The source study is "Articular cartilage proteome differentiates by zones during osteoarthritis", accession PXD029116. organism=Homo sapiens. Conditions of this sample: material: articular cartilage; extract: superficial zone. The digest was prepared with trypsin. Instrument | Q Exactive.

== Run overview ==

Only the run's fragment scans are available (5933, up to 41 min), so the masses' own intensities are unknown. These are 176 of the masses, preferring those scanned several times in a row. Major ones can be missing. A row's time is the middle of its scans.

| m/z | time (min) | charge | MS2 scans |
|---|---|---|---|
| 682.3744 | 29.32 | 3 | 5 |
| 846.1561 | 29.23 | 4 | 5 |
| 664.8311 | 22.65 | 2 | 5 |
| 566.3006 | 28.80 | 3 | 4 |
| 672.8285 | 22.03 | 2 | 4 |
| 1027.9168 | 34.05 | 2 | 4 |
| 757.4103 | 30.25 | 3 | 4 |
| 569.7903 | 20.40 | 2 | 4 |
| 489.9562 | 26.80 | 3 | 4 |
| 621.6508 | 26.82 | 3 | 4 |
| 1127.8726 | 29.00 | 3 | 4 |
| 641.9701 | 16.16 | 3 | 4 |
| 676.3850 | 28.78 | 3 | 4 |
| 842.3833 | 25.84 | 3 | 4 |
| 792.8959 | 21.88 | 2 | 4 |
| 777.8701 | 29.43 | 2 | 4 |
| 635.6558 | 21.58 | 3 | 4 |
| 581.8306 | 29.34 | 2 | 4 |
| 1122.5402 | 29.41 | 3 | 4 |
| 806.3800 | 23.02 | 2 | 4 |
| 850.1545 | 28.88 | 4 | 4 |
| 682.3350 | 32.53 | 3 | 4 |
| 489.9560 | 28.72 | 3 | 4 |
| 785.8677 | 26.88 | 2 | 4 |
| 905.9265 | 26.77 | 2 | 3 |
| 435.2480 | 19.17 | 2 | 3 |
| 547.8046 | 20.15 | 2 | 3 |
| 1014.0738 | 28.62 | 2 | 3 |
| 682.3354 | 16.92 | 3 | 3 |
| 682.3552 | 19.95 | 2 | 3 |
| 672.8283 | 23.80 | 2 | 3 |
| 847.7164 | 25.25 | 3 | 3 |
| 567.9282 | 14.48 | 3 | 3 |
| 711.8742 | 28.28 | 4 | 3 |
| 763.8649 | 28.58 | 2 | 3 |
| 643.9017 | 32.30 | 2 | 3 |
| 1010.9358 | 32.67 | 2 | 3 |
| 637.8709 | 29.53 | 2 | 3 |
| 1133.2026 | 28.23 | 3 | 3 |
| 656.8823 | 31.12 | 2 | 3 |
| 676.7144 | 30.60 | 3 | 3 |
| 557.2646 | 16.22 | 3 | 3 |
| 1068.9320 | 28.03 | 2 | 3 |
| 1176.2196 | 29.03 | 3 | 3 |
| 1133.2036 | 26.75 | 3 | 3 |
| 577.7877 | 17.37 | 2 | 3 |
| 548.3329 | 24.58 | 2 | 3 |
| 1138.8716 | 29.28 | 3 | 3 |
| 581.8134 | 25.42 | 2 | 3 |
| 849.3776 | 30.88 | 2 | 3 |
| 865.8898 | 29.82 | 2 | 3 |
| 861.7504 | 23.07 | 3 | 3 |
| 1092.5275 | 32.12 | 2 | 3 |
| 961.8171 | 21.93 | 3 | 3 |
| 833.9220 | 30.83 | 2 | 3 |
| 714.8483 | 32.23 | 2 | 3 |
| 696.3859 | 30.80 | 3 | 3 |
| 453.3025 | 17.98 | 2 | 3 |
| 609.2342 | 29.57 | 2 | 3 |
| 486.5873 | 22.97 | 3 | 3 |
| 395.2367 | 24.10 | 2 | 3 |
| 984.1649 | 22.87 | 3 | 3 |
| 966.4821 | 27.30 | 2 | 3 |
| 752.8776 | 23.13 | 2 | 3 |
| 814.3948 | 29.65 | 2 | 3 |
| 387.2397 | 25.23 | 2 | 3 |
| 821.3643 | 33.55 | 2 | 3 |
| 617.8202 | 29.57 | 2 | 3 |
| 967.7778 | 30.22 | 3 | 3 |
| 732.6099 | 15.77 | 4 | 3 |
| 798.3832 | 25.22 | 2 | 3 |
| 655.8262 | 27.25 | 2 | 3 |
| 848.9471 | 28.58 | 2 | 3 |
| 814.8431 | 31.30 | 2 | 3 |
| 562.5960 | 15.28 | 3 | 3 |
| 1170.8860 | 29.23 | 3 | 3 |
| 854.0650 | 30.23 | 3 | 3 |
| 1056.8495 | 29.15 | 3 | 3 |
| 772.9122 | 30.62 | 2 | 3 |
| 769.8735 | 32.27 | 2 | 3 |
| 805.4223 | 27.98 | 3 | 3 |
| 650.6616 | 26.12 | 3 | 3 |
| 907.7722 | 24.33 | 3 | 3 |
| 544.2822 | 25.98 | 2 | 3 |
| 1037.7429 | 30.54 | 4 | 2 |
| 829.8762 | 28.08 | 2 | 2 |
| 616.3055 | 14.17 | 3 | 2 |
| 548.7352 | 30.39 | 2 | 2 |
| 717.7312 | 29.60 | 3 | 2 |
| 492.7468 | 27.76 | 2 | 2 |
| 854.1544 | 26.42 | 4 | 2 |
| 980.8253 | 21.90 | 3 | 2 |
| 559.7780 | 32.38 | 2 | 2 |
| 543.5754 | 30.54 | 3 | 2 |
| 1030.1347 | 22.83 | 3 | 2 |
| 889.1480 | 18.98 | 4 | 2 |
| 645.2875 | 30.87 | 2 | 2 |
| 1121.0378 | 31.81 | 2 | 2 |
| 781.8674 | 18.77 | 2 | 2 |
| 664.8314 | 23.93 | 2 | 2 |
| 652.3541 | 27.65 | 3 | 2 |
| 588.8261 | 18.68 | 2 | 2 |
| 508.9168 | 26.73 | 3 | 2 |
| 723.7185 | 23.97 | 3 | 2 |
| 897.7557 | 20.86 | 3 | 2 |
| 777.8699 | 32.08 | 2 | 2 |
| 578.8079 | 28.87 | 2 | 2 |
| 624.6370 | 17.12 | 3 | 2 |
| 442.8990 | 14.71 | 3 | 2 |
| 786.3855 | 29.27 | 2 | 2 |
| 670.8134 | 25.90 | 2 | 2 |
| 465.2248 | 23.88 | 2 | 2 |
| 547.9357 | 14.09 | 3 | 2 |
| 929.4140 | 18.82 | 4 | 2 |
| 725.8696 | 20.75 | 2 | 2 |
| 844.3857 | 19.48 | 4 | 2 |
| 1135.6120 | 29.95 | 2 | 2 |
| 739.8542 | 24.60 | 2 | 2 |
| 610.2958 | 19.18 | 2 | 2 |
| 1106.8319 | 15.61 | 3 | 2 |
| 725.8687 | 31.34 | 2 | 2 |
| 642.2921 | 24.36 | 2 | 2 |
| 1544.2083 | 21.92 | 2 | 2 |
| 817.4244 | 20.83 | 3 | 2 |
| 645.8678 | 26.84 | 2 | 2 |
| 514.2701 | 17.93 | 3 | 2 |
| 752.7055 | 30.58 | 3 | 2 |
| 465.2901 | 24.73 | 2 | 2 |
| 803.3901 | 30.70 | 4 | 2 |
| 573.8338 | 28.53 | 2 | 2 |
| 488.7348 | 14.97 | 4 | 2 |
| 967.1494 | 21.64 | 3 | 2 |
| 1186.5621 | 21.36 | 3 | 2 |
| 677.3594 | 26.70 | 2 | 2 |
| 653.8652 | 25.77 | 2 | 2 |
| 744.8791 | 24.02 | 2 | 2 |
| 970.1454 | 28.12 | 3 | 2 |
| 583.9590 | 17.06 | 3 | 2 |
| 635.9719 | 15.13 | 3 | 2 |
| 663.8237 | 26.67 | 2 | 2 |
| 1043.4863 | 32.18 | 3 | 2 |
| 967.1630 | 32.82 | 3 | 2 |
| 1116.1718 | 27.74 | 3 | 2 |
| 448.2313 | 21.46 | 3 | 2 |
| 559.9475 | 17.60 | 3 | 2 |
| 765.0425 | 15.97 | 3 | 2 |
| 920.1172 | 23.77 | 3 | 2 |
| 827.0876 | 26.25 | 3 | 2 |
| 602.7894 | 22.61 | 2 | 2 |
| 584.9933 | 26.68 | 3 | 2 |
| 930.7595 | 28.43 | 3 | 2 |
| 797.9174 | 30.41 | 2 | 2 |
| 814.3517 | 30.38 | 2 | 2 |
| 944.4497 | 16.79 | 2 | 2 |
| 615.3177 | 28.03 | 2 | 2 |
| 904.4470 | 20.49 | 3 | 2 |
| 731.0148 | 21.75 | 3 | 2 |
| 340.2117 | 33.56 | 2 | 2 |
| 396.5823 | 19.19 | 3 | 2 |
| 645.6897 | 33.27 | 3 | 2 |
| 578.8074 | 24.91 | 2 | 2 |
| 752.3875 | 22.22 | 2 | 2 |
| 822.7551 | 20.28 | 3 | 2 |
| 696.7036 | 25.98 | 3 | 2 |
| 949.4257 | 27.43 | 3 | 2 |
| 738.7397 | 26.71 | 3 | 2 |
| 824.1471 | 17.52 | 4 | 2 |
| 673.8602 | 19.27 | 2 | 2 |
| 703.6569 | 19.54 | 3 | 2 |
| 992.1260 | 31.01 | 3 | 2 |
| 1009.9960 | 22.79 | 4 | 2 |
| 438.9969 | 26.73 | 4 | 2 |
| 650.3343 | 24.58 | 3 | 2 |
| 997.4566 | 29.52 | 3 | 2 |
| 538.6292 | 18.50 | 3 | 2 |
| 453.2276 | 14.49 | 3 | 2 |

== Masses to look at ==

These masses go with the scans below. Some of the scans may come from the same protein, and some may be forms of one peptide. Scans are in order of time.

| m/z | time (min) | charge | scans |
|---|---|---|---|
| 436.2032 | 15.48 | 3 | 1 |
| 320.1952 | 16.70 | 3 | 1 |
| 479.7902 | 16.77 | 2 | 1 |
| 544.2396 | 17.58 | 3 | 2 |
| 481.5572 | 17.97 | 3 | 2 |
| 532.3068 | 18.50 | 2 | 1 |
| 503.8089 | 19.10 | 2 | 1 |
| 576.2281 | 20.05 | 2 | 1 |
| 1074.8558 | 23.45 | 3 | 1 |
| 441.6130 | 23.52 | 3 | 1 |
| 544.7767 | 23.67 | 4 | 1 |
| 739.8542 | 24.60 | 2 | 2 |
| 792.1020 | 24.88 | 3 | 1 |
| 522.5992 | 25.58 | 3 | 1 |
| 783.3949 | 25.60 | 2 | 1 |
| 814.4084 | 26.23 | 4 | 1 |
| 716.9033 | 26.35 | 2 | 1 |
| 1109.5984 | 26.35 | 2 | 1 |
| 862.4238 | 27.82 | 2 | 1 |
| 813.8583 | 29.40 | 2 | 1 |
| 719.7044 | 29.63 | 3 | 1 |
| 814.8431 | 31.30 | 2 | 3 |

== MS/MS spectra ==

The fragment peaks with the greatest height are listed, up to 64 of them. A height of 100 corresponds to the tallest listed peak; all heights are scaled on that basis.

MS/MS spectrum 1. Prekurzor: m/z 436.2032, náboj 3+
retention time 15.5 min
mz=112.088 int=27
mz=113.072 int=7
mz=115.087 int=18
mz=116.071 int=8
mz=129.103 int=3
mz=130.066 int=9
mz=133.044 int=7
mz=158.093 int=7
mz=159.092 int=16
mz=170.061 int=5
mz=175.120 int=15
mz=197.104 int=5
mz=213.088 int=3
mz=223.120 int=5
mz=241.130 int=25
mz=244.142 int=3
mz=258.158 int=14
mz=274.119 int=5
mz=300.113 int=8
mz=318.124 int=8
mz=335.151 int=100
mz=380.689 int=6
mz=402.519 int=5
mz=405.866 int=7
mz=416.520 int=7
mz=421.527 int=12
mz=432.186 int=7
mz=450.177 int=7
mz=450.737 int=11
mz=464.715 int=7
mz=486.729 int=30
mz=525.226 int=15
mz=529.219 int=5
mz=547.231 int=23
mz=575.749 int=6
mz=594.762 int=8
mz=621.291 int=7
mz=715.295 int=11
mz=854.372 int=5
Ranking:
#1 TRWC(cam)RPDC(cam)R (prob. 99%)
Matched peaks: immonium R-NH3 at 112.09, immonium C(cam) at 133.04, y1-NH3 at 158.09, immonium W at 159.09, y1 at 175.12, PD internal at 213.09, b2-NH3 at 241.13, b2 at 258.16, y4^2+ at 274.12, y2-NH3 at 318.12, y2 at 335.15, b5^2+ at 380.69, y8^3+ at 402.52, y6^2+ at 432.19, y3 at 450.18, b7^2+ at 486.73, y7^2+ at 525.23, y4-H2O at 529.22, y4 at 547.23, y8-NH3^2+ at 594.76

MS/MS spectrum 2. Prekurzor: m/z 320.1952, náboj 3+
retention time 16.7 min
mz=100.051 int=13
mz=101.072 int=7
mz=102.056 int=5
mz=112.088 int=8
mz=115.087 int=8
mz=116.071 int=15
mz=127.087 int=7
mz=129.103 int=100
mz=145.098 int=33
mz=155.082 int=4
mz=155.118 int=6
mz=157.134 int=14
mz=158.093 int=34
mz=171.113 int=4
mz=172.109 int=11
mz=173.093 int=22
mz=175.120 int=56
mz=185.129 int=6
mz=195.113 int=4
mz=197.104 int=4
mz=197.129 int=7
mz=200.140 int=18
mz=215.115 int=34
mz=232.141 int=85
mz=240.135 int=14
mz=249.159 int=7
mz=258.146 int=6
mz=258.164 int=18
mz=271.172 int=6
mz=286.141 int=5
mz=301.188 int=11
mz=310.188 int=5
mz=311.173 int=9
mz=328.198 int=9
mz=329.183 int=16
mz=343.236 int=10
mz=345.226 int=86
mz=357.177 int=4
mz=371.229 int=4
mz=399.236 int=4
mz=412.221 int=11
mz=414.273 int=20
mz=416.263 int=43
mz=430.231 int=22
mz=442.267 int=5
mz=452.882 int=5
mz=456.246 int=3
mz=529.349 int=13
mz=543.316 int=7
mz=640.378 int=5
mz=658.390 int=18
Ranking:
#1 TAKEIALGR (prob. 99%)
From: Cartilage intermediate layer protein 1 (CILP, O75339)
Matched peaks: immonium E at 102.06, immonium R-NH3 at 112.09, a2 at 145.10, b2-H2O at 155.08, IA-CO internal at 157.13, y1-NH3 at 158.09, LG internal at 171.11, b2 at 173.09, y1 at 175.12, IA internal at 185.13, AK internal at 200.14, y2-NH3 at 215.12, y2 at 232.14, KE-H2O internal at 240.14, KE internal at 258.15, b3 at 301.19, AKE-H2O internal at 311.17, y3-NH3 at 328.20, AKE internal at 329.18, y3 at 345.23, KEI internal at 371.23, y4-NH3 at 399.24, b4-H2O at 412.22, y4 at 416.26, b4 at 430.23, AKEI internal at 442.27, y5 at 529.35, b5 at 543.32, y6-H2O at 640.38, y6 at 658.39

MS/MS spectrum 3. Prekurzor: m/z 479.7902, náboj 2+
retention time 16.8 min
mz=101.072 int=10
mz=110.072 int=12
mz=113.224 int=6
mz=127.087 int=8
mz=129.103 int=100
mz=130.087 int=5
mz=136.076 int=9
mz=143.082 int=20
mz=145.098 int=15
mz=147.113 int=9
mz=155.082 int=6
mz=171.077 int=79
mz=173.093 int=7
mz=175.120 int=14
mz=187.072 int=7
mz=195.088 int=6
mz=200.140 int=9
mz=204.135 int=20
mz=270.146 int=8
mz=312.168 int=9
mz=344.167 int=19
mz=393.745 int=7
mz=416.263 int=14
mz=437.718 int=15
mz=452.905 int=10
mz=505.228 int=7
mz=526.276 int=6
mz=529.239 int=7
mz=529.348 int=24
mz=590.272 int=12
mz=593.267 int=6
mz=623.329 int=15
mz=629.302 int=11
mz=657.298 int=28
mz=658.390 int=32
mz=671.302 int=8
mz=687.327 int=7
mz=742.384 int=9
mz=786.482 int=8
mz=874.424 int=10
Same neutral mass as scan 2, at another charge and at about the same time. Recurring here: scan 2's b2, y1, y4, y5 and y6.
Ranking:
#1 TAKEIALGR (prob. 99%)
From: Cartilage intermediate layer protein 1 (CILP, O75339)
Matched peaks: a2 at 145.10, b2-H2O at 155.08, b2 at 173.09, y1 at 175.12, y7^2+ at 393.75, y4 at 416.26, y5 at 529.35, y6 at 658.39, y7 at 786.48

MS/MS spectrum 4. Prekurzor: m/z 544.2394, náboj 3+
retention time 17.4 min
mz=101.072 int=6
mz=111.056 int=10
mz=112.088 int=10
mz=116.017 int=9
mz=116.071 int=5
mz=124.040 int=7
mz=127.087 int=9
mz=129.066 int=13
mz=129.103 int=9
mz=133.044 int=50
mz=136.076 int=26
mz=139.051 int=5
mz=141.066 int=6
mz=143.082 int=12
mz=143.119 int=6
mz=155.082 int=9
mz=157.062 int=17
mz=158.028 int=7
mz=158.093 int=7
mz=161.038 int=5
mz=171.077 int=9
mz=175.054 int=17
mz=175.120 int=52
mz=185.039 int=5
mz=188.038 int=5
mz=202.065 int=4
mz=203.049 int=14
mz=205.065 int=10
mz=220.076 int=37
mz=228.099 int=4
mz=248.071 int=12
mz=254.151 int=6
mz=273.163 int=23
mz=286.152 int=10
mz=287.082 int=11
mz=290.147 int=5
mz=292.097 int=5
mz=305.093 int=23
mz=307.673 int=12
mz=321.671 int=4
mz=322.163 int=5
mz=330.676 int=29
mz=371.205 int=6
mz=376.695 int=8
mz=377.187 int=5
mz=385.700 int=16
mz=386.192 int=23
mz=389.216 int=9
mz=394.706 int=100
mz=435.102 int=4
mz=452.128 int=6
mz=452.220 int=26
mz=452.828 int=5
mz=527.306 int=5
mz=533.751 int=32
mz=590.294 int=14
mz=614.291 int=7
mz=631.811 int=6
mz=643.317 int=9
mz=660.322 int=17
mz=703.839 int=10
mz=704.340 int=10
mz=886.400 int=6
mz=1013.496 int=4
Ranking:
#1 C(cam)SGM(ox)LYDQDRVDR (prob. 99%)
From: Cartilage intermediate layer protein 1 (CILP, O75339)
Matched peaks: immonium Q at 101.07, immonium R-NH3 at 112.09, a1 at 133.04, immonium Y at 136.08, y1-NH3 at 158.09, y1 at 175.12, GM(ox) internal at 205.07, a2 at 220.08, b2 at 248.07, y4^2+ at 273.16, b3-H2O at 287.08, y2 at 290.15, SGM(ox) internal at 292.10, b3 at 305.09, y5-H2O^2+ at 321.67, y5-NH3^2+ at 322.16, y5^2+ at 330.68, y3-H2O at 371.21, y6-H2O^2+ at 385.70, y6-NH3^2+ at 386.19, y3 at 389.22, y6^2+ at 394.71, b4 at 452.13, y7^2+ at 452.22, y4-H2O at 527.31, y8^2+ at 533.75, y9^2+ at 590.29, y5-NH3 at 643.32, y7-NH3 at 886.40

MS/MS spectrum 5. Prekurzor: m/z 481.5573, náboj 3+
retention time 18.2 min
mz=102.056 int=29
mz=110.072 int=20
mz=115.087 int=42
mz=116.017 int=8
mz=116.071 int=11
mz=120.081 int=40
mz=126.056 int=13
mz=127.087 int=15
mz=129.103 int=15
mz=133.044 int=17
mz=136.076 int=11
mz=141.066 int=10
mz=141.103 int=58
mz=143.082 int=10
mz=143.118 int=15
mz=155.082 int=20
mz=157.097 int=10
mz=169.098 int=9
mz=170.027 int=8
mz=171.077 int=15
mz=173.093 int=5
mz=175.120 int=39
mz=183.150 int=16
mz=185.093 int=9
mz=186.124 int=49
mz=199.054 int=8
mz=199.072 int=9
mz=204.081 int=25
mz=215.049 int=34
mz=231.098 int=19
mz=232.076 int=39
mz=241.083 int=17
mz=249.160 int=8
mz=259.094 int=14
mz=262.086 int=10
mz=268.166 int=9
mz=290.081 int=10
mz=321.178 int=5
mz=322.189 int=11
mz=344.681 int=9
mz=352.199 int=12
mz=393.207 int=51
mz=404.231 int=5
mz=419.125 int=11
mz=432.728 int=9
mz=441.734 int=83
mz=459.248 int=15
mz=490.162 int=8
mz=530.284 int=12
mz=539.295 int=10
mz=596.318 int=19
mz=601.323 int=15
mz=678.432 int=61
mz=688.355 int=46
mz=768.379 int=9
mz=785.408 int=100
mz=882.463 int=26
Ranking:
#1 AC(cam)EEAPPSAAHFR (prob. 99%)
From: Cartilage intermediate layer protein 1 (CILP, O75339)
Matched peaks: immonium E at 102.06, immonium H at 110.07, AA-CO internal at 115.09, immonium F at 120.08, immonium C(cam) at 133.04, AP-CO internal at 141.10, AA internal at 143.08, PS-CO internal at 157.10, AP internal at 169.10, y1 at 175.12, PS internal at 185.09, a2 at 204.08, EE-CO internal at 231.10, b2 at 232.08, EE-H2O internal at 241.08, EE internal at 259.09, C(cam)E-CO internal at 262.09, C(cam)E internal at 290.08, y2 at 322.19, y6^2+ at 344.68, y7^2+ at 393.21, C(cam)EE internal at 419.13, y8-H2O^2+ at 432.73, y8^2+ at 441.73, y3 at 459.25, b4 at 490.16, y4 at 530.28, y5 at 601.32, y6 at 688.36, y7-NH3 at 768.38, y7 at 785.41, y8 at 882.46

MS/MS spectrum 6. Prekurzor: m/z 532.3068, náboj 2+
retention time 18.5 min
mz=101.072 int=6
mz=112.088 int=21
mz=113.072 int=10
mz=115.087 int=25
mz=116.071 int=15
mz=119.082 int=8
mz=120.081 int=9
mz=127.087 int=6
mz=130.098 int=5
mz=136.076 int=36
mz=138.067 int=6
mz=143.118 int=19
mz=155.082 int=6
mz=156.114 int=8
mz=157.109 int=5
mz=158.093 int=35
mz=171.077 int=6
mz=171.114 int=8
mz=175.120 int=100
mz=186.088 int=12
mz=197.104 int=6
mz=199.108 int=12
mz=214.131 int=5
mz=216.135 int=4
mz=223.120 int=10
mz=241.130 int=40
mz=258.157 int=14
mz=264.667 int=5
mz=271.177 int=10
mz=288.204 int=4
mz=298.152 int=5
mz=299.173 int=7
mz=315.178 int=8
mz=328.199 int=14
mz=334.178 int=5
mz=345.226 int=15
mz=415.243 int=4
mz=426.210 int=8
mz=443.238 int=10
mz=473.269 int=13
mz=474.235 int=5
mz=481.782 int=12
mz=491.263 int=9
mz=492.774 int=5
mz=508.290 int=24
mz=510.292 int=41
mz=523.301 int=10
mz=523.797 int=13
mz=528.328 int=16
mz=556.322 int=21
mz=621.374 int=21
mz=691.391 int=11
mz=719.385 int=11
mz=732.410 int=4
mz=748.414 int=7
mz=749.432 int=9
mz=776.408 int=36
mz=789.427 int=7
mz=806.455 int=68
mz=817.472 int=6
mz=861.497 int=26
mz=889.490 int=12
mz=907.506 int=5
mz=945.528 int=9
Ranking:
#1 TRGQLYGLR (prob. 99%)
From: Cartilage intermediate layer protein 2 (CILP2, Q8IUL8)
Matched peaks: immonium Q at 101.07, immonium R-NH3 at 112.09, immonium Y at 136.08, GL-CO internal at 143.12, y1-H2O at 157.11, y1-NH3 at 158.09, GL internal at 171.11, y1 at 175.12, GQ internal at 186.09, RG internal at 214.13, b2-NH3 at 241.13, b2 at 258.16, y2-NH3 at 271.18, y2 at 288.20, b3-NH3 at 298.15, GQL internal at 299.17, b3 at 315.18, y3-NH3 at 328.20, LYG internal at 334.18, y3 at 345.23, a4 at 415.24, b4-NH3 at 426.21, b4 at 443.24, y8-NH3^2+ at 473.27, y8^2+ at 481.78, y4-NH3 at 491.26, y4 at 508.29, precursor-H2O^2+ at 523.30, precursor-NH3^2+ at 523.80, a5 at 528.33, b5 at 556.32, y5 at 621.37, a6 at 691.39, b6 at 719.39, y6-NH3 at 732.41, a7 at 748.41, y6 at 749.43, b7 at 776.41, y7-NH3 at 789.43, y7 at 806.46, a8 at 861.50, b8 at 889.49, y8-NH3 at 945.53

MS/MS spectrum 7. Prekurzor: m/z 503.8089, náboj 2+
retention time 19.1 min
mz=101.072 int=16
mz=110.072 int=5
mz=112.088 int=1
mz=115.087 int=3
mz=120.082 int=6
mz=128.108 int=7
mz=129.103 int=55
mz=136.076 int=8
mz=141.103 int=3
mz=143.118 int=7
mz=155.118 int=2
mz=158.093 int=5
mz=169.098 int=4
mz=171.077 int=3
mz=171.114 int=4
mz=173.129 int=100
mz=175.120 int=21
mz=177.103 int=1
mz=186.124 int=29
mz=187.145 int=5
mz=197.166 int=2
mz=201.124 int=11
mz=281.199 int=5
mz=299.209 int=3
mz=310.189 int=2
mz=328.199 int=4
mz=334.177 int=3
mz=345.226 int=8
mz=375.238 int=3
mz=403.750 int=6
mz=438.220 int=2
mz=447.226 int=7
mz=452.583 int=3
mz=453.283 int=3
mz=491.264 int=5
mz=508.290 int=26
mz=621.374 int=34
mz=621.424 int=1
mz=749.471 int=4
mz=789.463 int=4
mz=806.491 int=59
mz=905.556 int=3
Ranking:
#1 TVGKLYGIR (prob. 99%)
From: Cartilage intermediate layer protein 1 (CILP, O75339)
Matched peaks: immonium R-NH3 at 112.09, immonium Y at 136.08, GI-CO internal at 143.12, y1-NH3 at 158.09, GI internal at 171.11, a2 at 173.13, y1 at 175.12, GK internal at 186.12, b2 at 201.12, GKL internal at 299.21, y3-NH3 at 328.20, LYG internal at 334.18, y3 at 345.23, y6^2+ at 375.24, y7^2+ at 403.75, y8^2+ at 453.28, y4-NH3 at 491.26, y4 at 508.29, y5 at 621.37, y6 at 749.47, y7-NH3 at 789.46, y7 at 806.49, y8 at 905.56

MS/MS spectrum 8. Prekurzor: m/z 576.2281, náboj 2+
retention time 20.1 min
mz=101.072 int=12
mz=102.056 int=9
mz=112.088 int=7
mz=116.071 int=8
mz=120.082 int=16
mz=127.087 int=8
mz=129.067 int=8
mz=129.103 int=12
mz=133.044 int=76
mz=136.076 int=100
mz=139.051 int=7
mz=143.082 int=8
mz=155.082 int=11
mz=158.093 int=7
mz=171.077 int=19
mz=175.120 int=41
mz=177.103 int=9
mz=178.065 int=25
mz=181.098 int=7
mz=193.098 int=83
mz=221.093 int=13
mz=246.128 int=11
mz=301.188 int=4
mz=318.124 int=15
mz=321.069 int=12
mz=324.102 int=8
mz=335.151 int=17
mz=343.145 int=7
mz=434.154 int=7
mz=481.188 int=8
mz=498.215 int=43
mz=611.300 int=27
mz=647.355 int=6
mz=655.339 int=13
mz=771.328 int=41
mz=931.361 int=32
Ranking:
#1 GYC(cam)C(cam)IYC(cam)R (prob. 99%)
From: Tenomodulin (TNMD, Q9H2S6)
Matched peaks: immonium R-NH3 at 112.09, immonium C(cam) at 133.04, immonium Y at 136.08, y1-NH3 at 158.09, y1 at 175.12, a2 at 193.10, b2 at 221.09, y2-NH3 at 318.12, C(cam)C(cam) internal at 321.07, YC(cam) internal at 324.10, y2 at 335.15, C(cam)C(cam)I internal at 434.15, y3-NH3 at 481.19, y3 at 498.22, y4 at 611.30, y5 at 771.33, y6 at 931.36

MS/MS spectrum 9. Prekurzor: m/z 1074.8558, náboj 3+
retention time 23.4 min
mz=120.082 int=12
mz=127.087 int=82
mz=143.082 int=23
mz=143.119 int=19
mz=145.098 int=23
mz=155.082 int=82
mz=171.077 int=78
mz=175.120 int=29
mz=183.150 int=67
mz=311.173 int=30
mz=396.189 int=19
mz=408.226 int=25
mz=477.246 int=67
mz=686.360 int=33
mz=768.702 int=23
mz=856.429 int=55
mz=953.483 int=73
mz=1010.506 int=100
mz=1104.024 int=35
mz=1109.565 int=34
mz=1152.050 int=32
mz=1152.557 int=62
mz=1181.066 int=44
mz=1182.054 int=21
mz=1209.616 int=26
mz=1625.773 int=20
Ranking: no reliable match

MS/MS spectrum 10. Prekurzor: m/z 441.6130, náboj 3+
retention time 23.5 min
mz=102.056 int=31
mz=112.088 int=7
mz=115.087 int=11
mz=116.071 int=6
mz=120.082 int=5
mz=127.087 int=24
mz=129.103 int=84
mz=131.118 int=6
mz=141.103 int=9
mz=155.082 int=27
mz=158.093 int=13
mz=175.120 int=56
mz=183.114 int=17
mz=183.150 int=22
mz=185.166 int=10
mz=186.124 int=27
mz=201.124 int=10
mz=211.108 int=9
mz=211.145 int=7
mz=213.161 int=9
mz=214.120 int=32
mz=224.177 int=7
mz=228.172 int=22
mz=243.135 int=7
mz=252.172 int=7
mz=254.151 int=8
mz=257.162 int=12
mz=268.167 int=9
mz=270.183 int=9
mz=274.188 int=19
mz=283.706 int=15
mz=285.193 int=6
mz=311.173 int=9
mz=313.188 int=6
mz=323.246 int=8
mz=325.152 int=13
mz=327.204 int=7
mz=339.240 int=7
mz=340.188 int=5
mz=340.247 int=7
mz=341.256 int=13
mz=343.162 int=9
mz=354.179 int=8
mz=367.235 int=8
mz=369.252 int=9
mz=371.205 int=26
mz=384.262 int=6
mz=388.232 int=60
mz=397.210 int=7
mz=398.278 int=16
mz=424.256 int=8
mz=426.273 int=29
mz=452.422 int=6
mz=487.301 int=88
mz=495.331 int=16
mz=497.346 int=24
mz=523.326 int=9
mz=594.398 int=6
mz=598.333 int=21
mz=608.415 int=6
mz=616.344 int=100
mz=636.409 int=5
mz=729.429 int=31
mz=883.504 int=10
Ranking:
#1 VKIVGPLEVNVR (prob. 98%)
From: Cartilage intermediate layer protein 1 (CILP, O75339)
Matched peaks: immonium E at 102.06, immonium R-NH3 at 112.09, GP-CO internal at 127.09, GP internal at 155.08, y1-NH3 at 158.09, y1 at 175.12, IV-CO internal at 185.17, VN-CO internal at 186.12, b2-NH3 at 211.15, IV internal at 213.16, VN internal at 214.12, b2 at 228.17, LE internal at 243.14, VGP internal at 254.15, y2-NH3 at 257.16, GPL internal at 268.17, IVG internal at 270.18, y2 at 274.19, VNV internal at 313.19, b3-H2O at 323.25, EVN-H2O internal at 325.15, PLE internal at 340.19, b3 at 341.26, EVN internal at 343.16, IVGP internal at 367.24, y3-NH3 at 371.21, y3 at 388.23, GPLE internal at 397.21, KIVG internal at 398.28, y4 at 487.30, b5 at 497.35, b6 at 594.40, y5-H2O at 598.33, y5 at 616.34, y6 at 729.43, y8 at 883.50

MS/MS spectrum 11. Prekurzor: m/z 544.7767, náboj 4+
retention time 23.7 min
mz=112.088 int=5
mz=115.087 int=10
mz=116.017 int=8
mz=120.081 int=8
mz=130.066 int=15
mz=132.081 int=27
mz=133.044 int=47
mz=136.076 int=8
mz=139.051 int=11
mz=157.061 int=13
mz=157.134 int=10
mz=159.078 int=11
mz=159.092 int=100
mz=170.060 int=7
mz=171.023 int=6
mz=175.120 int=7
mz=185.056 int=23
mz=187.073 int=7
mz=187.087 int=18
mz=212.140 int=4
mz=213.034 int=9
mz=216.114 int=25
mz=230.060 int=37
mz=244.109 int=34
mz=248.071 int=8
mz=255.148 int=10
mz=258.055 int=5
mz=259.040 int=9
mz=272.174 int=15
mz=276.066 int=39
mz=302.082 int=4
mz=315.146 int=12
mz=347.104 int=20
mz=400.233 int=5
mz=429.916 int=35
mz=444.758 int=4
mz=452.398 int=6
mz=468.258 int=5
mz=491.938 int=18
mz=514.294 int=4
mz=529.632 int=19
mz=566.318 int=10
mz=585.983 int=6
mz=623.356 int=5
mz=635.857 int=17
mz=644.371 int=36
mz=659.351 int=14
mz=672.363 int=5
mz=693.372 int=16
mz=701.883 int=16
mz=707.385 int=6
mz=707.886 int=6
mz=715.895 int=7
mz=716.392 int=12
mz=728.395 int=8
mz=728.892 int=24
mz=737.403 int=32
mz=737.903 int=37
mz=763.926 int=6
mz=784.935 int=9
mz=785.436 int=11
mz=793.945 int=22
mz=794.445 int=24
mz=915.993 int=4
Ranking:
#1 C(cam)DAGWLADGSVRYPISRPR (prob. 99%)
From: Hyaluronan and proteoglycan link protein 1 (HAPLN1, P10915)
Matched peaks: immonium R-NH3 at 112.09, a1 at 133.04, immonium Y at 136.08, DA-CO internal at 159.08, immonium W at 159.09, y1 at 175.12, DA internal at 187.07, GW-CO internal at 216.11, GW internal at 244.11, a2 at 248.07, y2-NH3 at 255.15, b2-H2O at 258.06, y2 at 272.17, b2 at 276.07, AGW internal at 315.15, b3 at 347.10, GSVR internal at 400.23, y11^3+ at 429.92, y7^2+ at 444.76, y12^3+ at 468.26, y13^3+ at 491.94, y8-NH3^2+ at 514.29, y14^3+ at 529.63, y11-NH3^2+ at 635.86, y11^2+ at 644.37, y12-NH3^2+ at 693.37, y12^2+ at 701.88, y13-H2O^2+ at 728.40, y13-NH3^2+ at 728.89, y13^2+ at 737.40, y13^2+ 13C at 737.90, y14-H2O^2+ at 784.94, y14-NH3^2+ at 785.44, y14^2+ at 793.95, y14^2+ 13C at 794.45

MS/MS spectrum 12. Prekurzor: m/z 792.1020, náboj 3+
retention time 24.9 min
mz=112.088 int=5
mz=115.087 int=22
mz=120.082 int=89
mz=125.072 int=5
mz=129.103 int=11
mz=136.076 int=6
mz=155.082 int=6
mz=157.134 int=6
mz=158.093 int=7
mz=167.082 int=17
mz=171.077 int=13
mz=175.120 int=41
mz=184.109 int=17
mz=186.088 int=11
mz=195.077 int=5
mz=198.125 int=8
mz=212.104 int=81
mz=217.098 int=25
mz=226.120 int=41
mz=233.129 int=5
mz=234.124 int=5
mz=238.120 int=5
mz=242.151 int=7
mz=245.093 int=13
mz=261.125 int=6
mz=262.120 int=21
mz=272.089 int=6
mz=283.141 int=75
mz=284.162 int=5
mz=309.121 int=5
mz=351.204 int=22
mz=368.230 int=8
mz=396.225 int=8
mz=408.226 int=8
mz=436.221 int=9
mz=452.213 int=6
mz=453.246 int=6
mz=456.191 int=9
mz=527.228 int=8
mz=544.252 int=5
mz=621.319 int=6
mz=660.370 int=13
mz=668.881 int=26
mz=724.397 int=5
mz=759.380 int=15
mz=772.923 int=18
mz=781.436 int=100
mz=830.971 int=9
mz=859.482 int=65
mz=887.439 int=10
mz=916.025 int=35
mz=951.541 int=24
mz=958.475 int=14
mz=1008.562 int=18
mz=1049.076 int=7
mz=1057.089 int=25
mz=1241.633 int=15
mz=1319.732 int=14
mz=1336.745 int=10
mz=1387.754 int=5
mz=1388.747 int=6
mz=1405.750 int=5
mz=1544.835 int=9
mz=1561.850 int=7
Ranking:
#1 FNPNAIGVPQPYLNKLNYRR (prob. 90%)
From: Cartilage intermediate layer protein 1 (CILP, O75339)
Matched peaks: immonium R-NH3 at 112.09, immonium F at 120.08, immonium Y at 136.08, y1-NH3 at 158.09, y1 at 175.12, NP-CO internal at 184.11, NA internal at 186.09, PQ-CO internal at 198.13, NP internal at 212.10, PQ internal at 226.12, PY-CO internal at 233.13, a2 at 234.12, AIG internal at 242.15, b2-NH3 at 245.09, PY internal at 261.13, b2 at 262.12, PNA internal at 283.14, PNAI internal at 396.23, PNAIG internal at 453.25, b4-NH3 at 456.19, b5-NH3 at 527.23, b5 at 544.25, y10-NH3^2+ at 660.37, y10^2+ at 668.88, y11-NH3^2+ at 724.40, y12-NH3^2+ at 772.92, y12^2+ at 781.44, y13^2+ at 830.97, y14^2+ at 859.48, y15^2+ at 916.03, y16^2+ at 951.54, y17^2+ at 1008.56, y18^2+ at 1057.09, y10-NH3 at 1319.73, y10 at 1336.75, y12-NH3 at 1544.84

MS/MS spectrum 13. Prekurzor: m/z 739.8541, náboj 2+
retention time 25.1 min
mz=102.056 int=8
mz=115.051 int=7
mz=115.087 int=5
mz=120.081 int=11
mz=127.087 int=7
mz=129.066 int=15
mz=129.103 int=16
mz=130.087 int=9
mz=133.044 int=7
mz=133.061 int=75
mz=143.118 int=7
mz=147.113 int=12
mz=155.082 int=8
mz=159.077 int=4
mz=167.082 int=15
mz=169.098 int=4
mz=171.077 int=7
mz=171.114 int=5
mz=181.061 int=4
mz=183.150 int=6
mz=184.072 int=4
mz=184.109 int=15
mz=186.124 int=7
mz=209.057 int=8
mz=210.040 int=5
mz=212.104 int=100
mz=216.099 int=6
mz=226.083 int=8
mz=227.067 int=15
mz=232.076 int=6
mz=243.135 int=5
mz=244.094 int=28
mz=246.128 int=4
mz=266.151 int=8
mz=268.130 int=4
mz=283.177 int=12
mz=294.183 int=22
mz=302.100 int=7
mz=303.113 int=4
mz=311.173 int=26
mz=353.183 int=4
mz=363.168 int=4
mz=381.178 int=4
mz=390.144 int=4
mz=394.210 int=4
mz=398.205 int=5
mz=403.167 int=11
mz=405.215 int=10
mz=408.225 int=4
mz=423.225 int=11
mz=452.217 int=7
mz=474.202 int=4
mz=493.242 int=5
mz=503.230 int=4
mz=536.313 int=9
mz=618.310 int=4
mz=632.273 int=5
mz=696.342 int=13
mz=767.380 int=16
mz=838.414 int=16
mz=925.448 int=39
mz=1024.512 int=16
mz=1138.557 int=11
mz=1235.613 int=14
Ranking:
#1 DQPNVSAAC(cam)LEFK (prob. 99%)
From: Cartilage intermediate layer protein 1 (CILP, O75339)
Matched peaks: immonium E at 102.06, immonium F at 120.08, y1-H2O at 129.10, y1-NH3 at 130.09, immonium C(cam) at 133.04, y1 at 147.11, a2 at 216.10, b2-H2O at 226.08, b2-NH3 at 227.07, b2 at 244.09, y2 at 294.18, AAC(cam) internal at 303.11, PNV internal at 311.17, SAAC(cam) internal at 390.14, PNVS internal at 398.21, C(cam)LE internal at 403.17, y3-H2O at 405.22, y3 at 423.23, AC(cam)LE internal at 474.20, y4 at 536.31, y11^2+ at 618.31, y5 at 696.34, y6 at 767.38, y7 at 838.41, y8 at 925.45, y9 at 1024.51, y10 at 1138.56, y11 at 1235.61

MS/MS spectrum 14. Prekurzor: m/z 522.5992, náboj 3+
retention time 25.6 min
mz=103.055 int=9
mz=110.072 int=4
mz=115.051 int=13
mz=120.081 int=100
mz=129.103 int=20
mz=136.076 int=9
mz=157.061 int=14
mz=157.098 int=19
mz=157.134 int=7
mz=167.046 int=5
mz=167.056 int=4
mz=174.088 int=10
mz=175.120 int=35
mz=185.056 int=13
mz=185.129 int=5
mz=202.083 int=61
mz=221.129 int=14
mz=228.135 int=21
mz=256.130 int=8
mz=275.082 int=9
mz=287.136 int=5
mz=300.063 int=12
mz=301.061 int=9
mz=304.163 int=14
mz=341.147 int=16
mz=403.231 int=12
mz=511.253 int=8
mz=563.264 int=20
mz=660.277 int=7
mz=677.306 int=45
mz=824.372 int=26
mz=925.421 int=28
Ranking:
#1 SNVGVALTFNC(cam)VER (prob. 99%)
From: Cartilage intermediate layer protein 1 (CILP, O75339)
Matched peaks: immonium F at 120.08, VG-CO internal at 129.10, VG internal at 157.10, AL-CO internal at 157.13, a2 at 174.09, y1 at 175.12, b2-NH3 at 185.06, AL internal at 185.13, b2 at 202.08, GVA internal at 228.14, NC(cam) internal at 275.08, y2-NH3 at 287.14, y2 at 304.16, b4-NH3 at 341.15, y3 at 403.23, b6-NH3 at 511.25, y4 at 563.26, y5-NH3 at 660.28, y5 at 677.31, y6 at 824.37, y7 at 925.42

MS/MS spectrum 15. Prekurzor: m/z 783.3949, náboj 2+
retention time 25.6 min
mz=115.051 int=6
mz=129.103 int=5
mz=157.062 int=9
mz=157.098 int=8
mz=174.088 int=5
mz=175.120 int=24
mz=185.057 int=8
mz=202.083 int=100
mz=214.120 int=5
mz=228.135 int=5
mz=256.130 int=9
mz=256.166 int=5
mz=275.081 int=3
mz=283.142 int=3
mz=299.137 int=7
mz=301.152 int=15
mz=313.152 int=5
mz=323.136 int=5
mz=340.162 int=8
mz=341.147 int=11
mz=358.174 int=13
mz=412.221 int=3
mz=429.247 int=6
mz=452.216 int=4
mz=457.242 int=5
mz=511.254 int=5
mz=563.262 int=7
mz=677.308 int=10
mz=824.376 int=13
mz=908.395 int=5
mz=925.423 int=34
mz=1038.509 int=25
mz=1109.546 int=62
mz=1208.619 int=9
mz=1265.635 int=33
Same neutral mass as scan 14, at another charge and at about the same time. Shared peaks include that scan's b2, y1, y4, y5, y6 and y7.
Ranking:
#1 SNVGVALTFNC(cam)VER (prob. 99%)
From: Cartilage intermediate layer protein 1 (CILP, O75339)
Matched peaks: VG-CO internal at 129.10, VG internal at 157.10, a2 at 174.09, y1 at 175.12, b2-NH3 at 185.06, b2 at 202.08, NV internal at 214.12, GVA internal at 228.14, VGV internal at 256.17, NC(cam) internal at 275.08, b3-H2O at 283.14, b3 at 301.15, b4-H2O at 340.16, b4-NH3 at 341.15, b4 at 358.17, a5 at 429.25, b5 at 457.24, b6-NH3 at 511.25, y4 at 563.26, y5 at 677.31, y6 at 824.38, y7-NH3 at 908.40, y7 at 925.42, y8 at 1038.51, y9 at 1109.55, y10 at 1208.62, y11 at 1265.64

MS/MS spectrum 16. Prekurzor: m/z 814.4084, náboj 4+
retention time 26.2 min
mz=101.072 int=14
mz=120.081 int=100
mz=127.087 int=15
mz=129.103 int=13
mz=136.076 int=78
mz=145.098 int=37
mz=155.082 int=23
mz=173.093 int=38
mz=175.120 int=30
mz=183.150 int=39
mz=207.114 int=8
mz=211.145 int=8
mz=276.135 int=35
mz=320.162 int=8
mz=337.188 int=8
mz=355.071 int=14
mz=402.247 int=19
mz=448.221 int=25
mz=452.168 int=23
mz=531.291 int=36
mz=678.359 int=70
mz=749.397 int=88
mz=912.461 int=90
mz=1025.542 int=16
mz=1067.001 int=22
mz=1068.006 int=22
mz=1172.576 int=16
Ranking:
#1 TAFQISM(ox)AKPRPNSAEESNGPIYAFENLR (prob. 90%)
From: Cartilage intermediate layer protein 1 (CILP, O75339)
Matched peaks: immonium Q at 101.07, immonium F at 120.08, immonium Y at 136.08, a2 at 145.10, b2-H2O at 155.08, b2 at 173.09, y1 at 175.12, PI-CO internal at 183.15, PI internal at 211.15, FQ internal at 276.14, b3 at 320.16, y3 at 402.25, b4 at 448.22, y4 at 531.29, y5 at 678.36, y6 at 749.40, y7 at 912.46, y8 at 1025.54, b20^2+ at 1067.00

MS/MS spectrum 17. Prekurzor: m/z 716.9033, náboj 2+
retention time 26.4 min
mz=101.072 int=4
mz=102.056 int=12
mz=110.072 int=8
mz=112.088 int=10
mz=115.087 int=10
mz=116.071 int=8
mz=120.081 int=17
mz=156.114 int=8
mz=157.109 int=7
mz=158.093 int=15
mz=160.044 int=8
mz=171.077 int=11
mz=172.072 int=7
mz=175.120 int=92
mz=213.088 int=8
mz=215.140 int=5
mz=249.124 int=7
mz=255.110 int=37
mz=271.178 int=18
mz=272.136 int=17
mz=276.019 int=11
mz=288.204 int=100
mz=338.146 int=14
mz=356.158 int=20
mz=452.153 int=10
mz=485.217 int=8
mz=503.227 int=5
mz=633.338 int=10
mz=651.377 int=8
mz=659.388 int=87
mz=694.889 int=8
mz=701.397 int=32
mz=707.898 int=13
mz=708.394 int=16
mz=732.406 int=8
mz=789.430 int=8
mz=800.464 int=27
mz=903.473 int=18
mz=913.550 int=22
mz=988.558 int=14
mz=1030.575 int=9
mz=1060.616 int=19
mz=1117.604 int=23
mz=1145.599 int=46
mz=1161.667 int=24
Ranking:
#1 DRTFLVGNLEIR (prob. 99%)
From: Cartilage intermediate layer protein 1 (CILP, O75339)
Matched peaks: immonium E at 102.06, immonium R-NH3 at 112.09, immonium F at 120.08, y1-H2O at 157.11, y1-NH3 at 158.09, GN internal at 172.07, y1 at 175.12, TF internal at 249.12, b2-NH3 at 255.11, y2-NH3 at 271.18, b2 at 272.14, y2 at 288.20, b3-NH3 at 356.16, b4-NH3 at 503.23, b5 at 633.34, y11^2+ at 659.39, y6 at 701.40, precursor-H2O^2+ at 707.90, precursor-NH3^2+ at 708.39, b6 at 732.41, b7 at 789.43, y7 at 800.46, b8 at 903.47, y8 at 913.55, y9 at 1060.62, a10 at 1117.60, b10 at 1145.60, y10 at 1161.67

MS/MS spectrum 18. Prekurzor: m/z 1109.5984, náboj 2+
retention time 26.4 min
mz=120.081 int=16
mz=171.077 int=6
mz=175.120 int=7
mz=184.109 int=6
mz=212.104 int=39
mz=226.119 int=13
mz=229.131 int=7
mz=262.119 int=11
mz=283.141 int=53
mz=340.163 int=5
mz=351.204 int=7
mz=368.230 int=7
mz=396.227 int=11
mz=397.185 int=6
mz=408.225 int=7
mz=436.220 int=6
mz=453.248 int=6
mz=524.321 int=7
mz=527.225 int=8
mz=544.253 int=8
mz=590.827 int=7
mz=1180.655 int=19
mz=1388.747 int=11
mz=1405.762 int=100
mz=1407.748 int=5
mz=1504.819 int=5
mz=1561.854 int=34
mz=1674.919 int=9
Compared with scan 12, the neutral mass is about 156.10 Da lighter. Shared peaks include that scan's b2, b5 and y1. Shifted by that mass, divided by the ion's charge: scan 12's y10 to 1180.66 (y9 here), y10^2+ to 590.83 (y9^2+ here).
Ranking:
#1 FNPNAIGVPQPYLNKLNYR (prob. 90%)
From: Cartilage intermediate layer protein 1 (CILP, O75339)
Matched peaks: immonium F at 120.08, y1 at 175.12, NP-CO internal at 184.11, NP internal at 212.10, PQ internal at 226.12, b2 at 262.12, PNA internal at 283.14, PNAI internal at 396.23, NPNA internal at 397.19, PNAIG internal at 453.25, b5-NH3 at 527.23, b5 at 544.25, y9^2+ at 590.83, y9 at 1180.66, y11-NH3 at 1388.75, y11 at 1405.76, y12 at 1504.82, y13 at 1561.85, y14 at 1674.92

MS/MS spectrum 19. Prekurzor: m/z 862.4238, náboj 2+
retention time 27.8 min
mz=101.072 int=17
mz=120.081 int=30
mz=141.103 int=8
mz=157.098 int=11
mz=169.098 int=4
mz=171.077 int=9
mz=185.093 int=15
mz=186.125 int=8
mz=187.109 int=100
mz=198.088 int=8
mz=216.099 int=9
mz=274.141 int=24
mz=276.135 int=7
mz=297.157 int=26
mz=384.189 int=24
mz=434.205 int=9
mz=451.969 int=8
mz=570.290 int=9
Ranking:
#1 QSAFQYLQSTPAQSPA (prob. 90%)
From: Cartilage intermediate layer protein 1 (CILP, O75339)
Matched peaks: a1 at 101.07, immonium F at 120.08, SP-CO internal at 157.10, y2-H2O at 169.10, SP internal at 185.09, y2 at 187.11, b2-H2O at 198.09, b2 at 216.10, y3 at 274.14, FQ internal at 276.14, PAQ internal at 297.16, y4-H2O at 384.19, b4 at 434.21, y6 at 570.29

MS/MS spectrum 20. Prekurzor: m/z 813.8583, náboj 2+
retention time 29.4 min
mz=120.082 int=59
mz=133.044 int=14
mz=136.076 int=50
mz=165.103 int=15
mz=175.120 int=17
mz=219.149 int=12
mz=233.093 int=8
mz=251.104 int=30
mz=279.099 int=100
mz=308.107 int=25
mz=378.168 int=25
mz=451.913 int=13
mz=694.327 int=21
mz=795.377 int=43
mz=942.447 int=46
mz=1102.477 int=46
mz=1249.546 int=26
Ranking:
#1 YDVFC(cam)FTSNFNGR (prob. 99%)
From: Hyaluronan and proteoglycan link protein 1 (HAPLN1, P10915)
Matched peaks: immonium F at 120.08, immonium C(cam) at 133.04, immonium Y at 136.08, y1 at 175.12, a2 at 251.10, b2 at 279.10, FC(cam) internal at 308.11, b3 at 378.17, y6 at 694.33, y7 at 795.38, y8 at 942.45, y9 at 1102.48, y10 at 1249.55

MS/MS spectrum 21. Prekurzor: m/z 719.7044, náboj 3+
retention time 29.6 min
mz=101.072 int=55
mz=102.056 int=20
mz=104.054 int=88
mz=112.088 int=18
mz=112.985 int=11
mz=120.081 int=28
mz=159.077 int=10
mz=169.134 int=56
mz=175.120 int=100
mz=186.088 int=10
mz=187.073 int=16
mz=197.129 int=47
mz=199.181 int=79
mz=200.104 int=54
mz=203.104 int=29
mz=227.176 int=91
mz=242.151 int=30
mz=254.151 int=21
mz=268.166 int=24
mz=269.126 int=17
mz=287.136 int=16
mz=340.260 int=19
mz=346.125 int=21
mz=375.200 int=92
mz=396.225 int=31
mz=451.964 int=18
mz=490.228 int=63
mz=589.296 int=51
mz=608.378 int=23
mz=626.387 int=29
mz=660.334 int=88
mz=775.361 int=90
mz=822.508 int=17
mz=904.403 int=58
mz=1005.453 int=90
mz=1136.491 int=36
Ranking:
#1 ILLQGTPVAQMTEDAVDAER (prob. 99%)
From: Complement C3 (C3, P01024)
Matched peaks: immonium Q at 101.07, immonium E at 102.06, immonium M at 104.05, immonium R-NH3 at 112.09, GT internal at 159.08, PV-CO internal at 169.13, y1 at 175.12, QG internal at 186.09, DA internal at 187.07, PV internal at 197.13, a2 at 199.18, AQ internal at 200.10, b2 at 227.18, LQ internal at 242.15, PVA internal at 268.17, y2-NH3 at 287.14, b3 at 340.26, TED internal at 346.13, y3 at 375.20, PVAQ internal at 396.23, y4 at 490.23, y5 at 589.30, b6-H2O at 608.38, b6 at 626.39, y6 at 660.33, y7 at 775.36, b8 at 822.51, y8 at 904.40, y9 at 1005.45, y10 at 1136.49

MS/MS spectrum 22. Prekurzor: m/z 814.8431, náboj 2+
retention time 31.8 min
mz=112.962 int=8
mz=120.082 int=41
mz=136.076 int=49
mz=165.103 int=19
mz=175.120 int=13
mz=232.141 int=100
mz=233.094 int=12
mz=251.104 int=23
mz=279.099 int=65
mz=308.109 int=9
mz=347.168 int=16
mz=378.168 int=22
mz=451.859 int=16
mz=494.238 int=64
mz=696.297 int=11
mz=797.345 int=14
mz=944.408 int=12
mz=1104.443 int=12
Compared with scan 20, this peptide measures about 1.97 Da heavier. Recurring here: that scan's b2, b3 and y1. Shifted by that mass: that scan's y6 to 696.30, y7 to 797.35, y8 to 944.41, y9 to 1104.44.
Ranking:
#1 YDVFC(cam)FTSN(deam)FN(deam)GR (prob. 98%)
From: Hyaluronan and proteoglycan link protein 1 (HAPLN1, P10915)
Matched peaks: immonium F at 120.08, immonium Y at 136.08, y1 at 175.12, y2 at 232.14, a2 at 251.10, b2 at 279.10, FC(cam) internal at 308.11, y3 at 347.17, b3 at 378.17, y4 at 494.24, y6 at 696.30, y7 at 797.35, y8 at 944.41, y9 at 1104.44

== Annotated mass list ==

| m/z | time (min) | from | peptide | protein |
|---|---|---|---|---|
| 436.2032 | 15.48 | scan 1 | TRWC(cam)RPDC(cam)R | - |
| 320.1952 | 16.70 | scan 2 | TAKEIALGR | CILP |
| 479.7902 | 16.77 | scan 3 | TAKEIALGR | CILP |
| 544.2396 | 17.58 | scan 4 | C(cam)SGM(ox)LYDQDRVDR | CILP |
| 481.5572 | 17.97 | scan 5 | AC(cam)EEAPPSAAHFR | CILP |
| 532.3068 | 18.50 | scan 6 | TRGQLYGLR | CILP2 |
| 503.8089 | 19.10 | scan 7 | TVGKLYGIR | CILP |
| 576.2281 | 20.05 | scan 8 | GYC(cam)C(cam)IYC(cam)R | TNMD |
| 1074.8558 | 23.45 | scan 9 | unlabelled | - |
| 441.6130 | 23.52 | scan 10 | VKIVGPLEVNVR | CILP |
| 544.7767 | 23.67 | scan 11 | C(cam)DAGWLADGSVRYPISRPR | HAPLN1 |
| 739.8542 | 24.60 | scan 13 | DQPNVSAAC(cam)LEFK | CILP |
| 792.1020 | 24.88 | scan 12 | FNPNAIGVPQPYLNKLNYRR | CILP |
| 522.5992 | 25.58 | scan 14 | SNVGVALTFNC(cam)VER | CILP |
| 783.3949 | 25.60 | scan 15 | SNVGVALTFNC(cam)VER | CILP |
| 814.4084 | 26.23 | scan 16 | TAFQISM(ox)AKPRPNSAEESNGPIYAFENLR | CILP |
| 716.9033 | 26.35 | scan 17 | DRTFLVGNLEIR | CILP |
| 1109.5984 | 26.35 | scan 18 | FNPNAIGVPQPYLNKLNYR | CILP |
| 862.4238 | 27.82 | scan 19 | QSAFQYLQSTPAQSPA | CILP |
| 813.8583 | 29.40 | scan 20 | YDVFC(cam)FTSNFNGR | HAPLN1 |
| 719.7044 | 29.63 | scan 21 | ILLQGTPVAQMTEDAVDAER | C3 |
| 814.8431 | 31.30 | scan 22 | YDVFC(cam)FTSN(deam)FN(deam)GR | HAPLN1 |

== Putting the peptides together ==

- Scans 2, 3, 4, 5, 7, 10, 12, 13, 14, 15, 16, 17, 18 and 19: 12 peptides of Cartilage intermediate layer protein 1 (CILP, O75339). These scans cover residues 726-737, 842-861, 872-913, 958-969, 980-988, 997-1022, 1086-1094, 1109-1122 and 1127-1142 of its 1184 residues.
- Scans 11, 20 and 22: 2 peptides of Hyaluronan and proteoglycan link protein 1 (HAPLN1, P10915). These scans cover residues 248-260 and 304-322 of its 354 residues.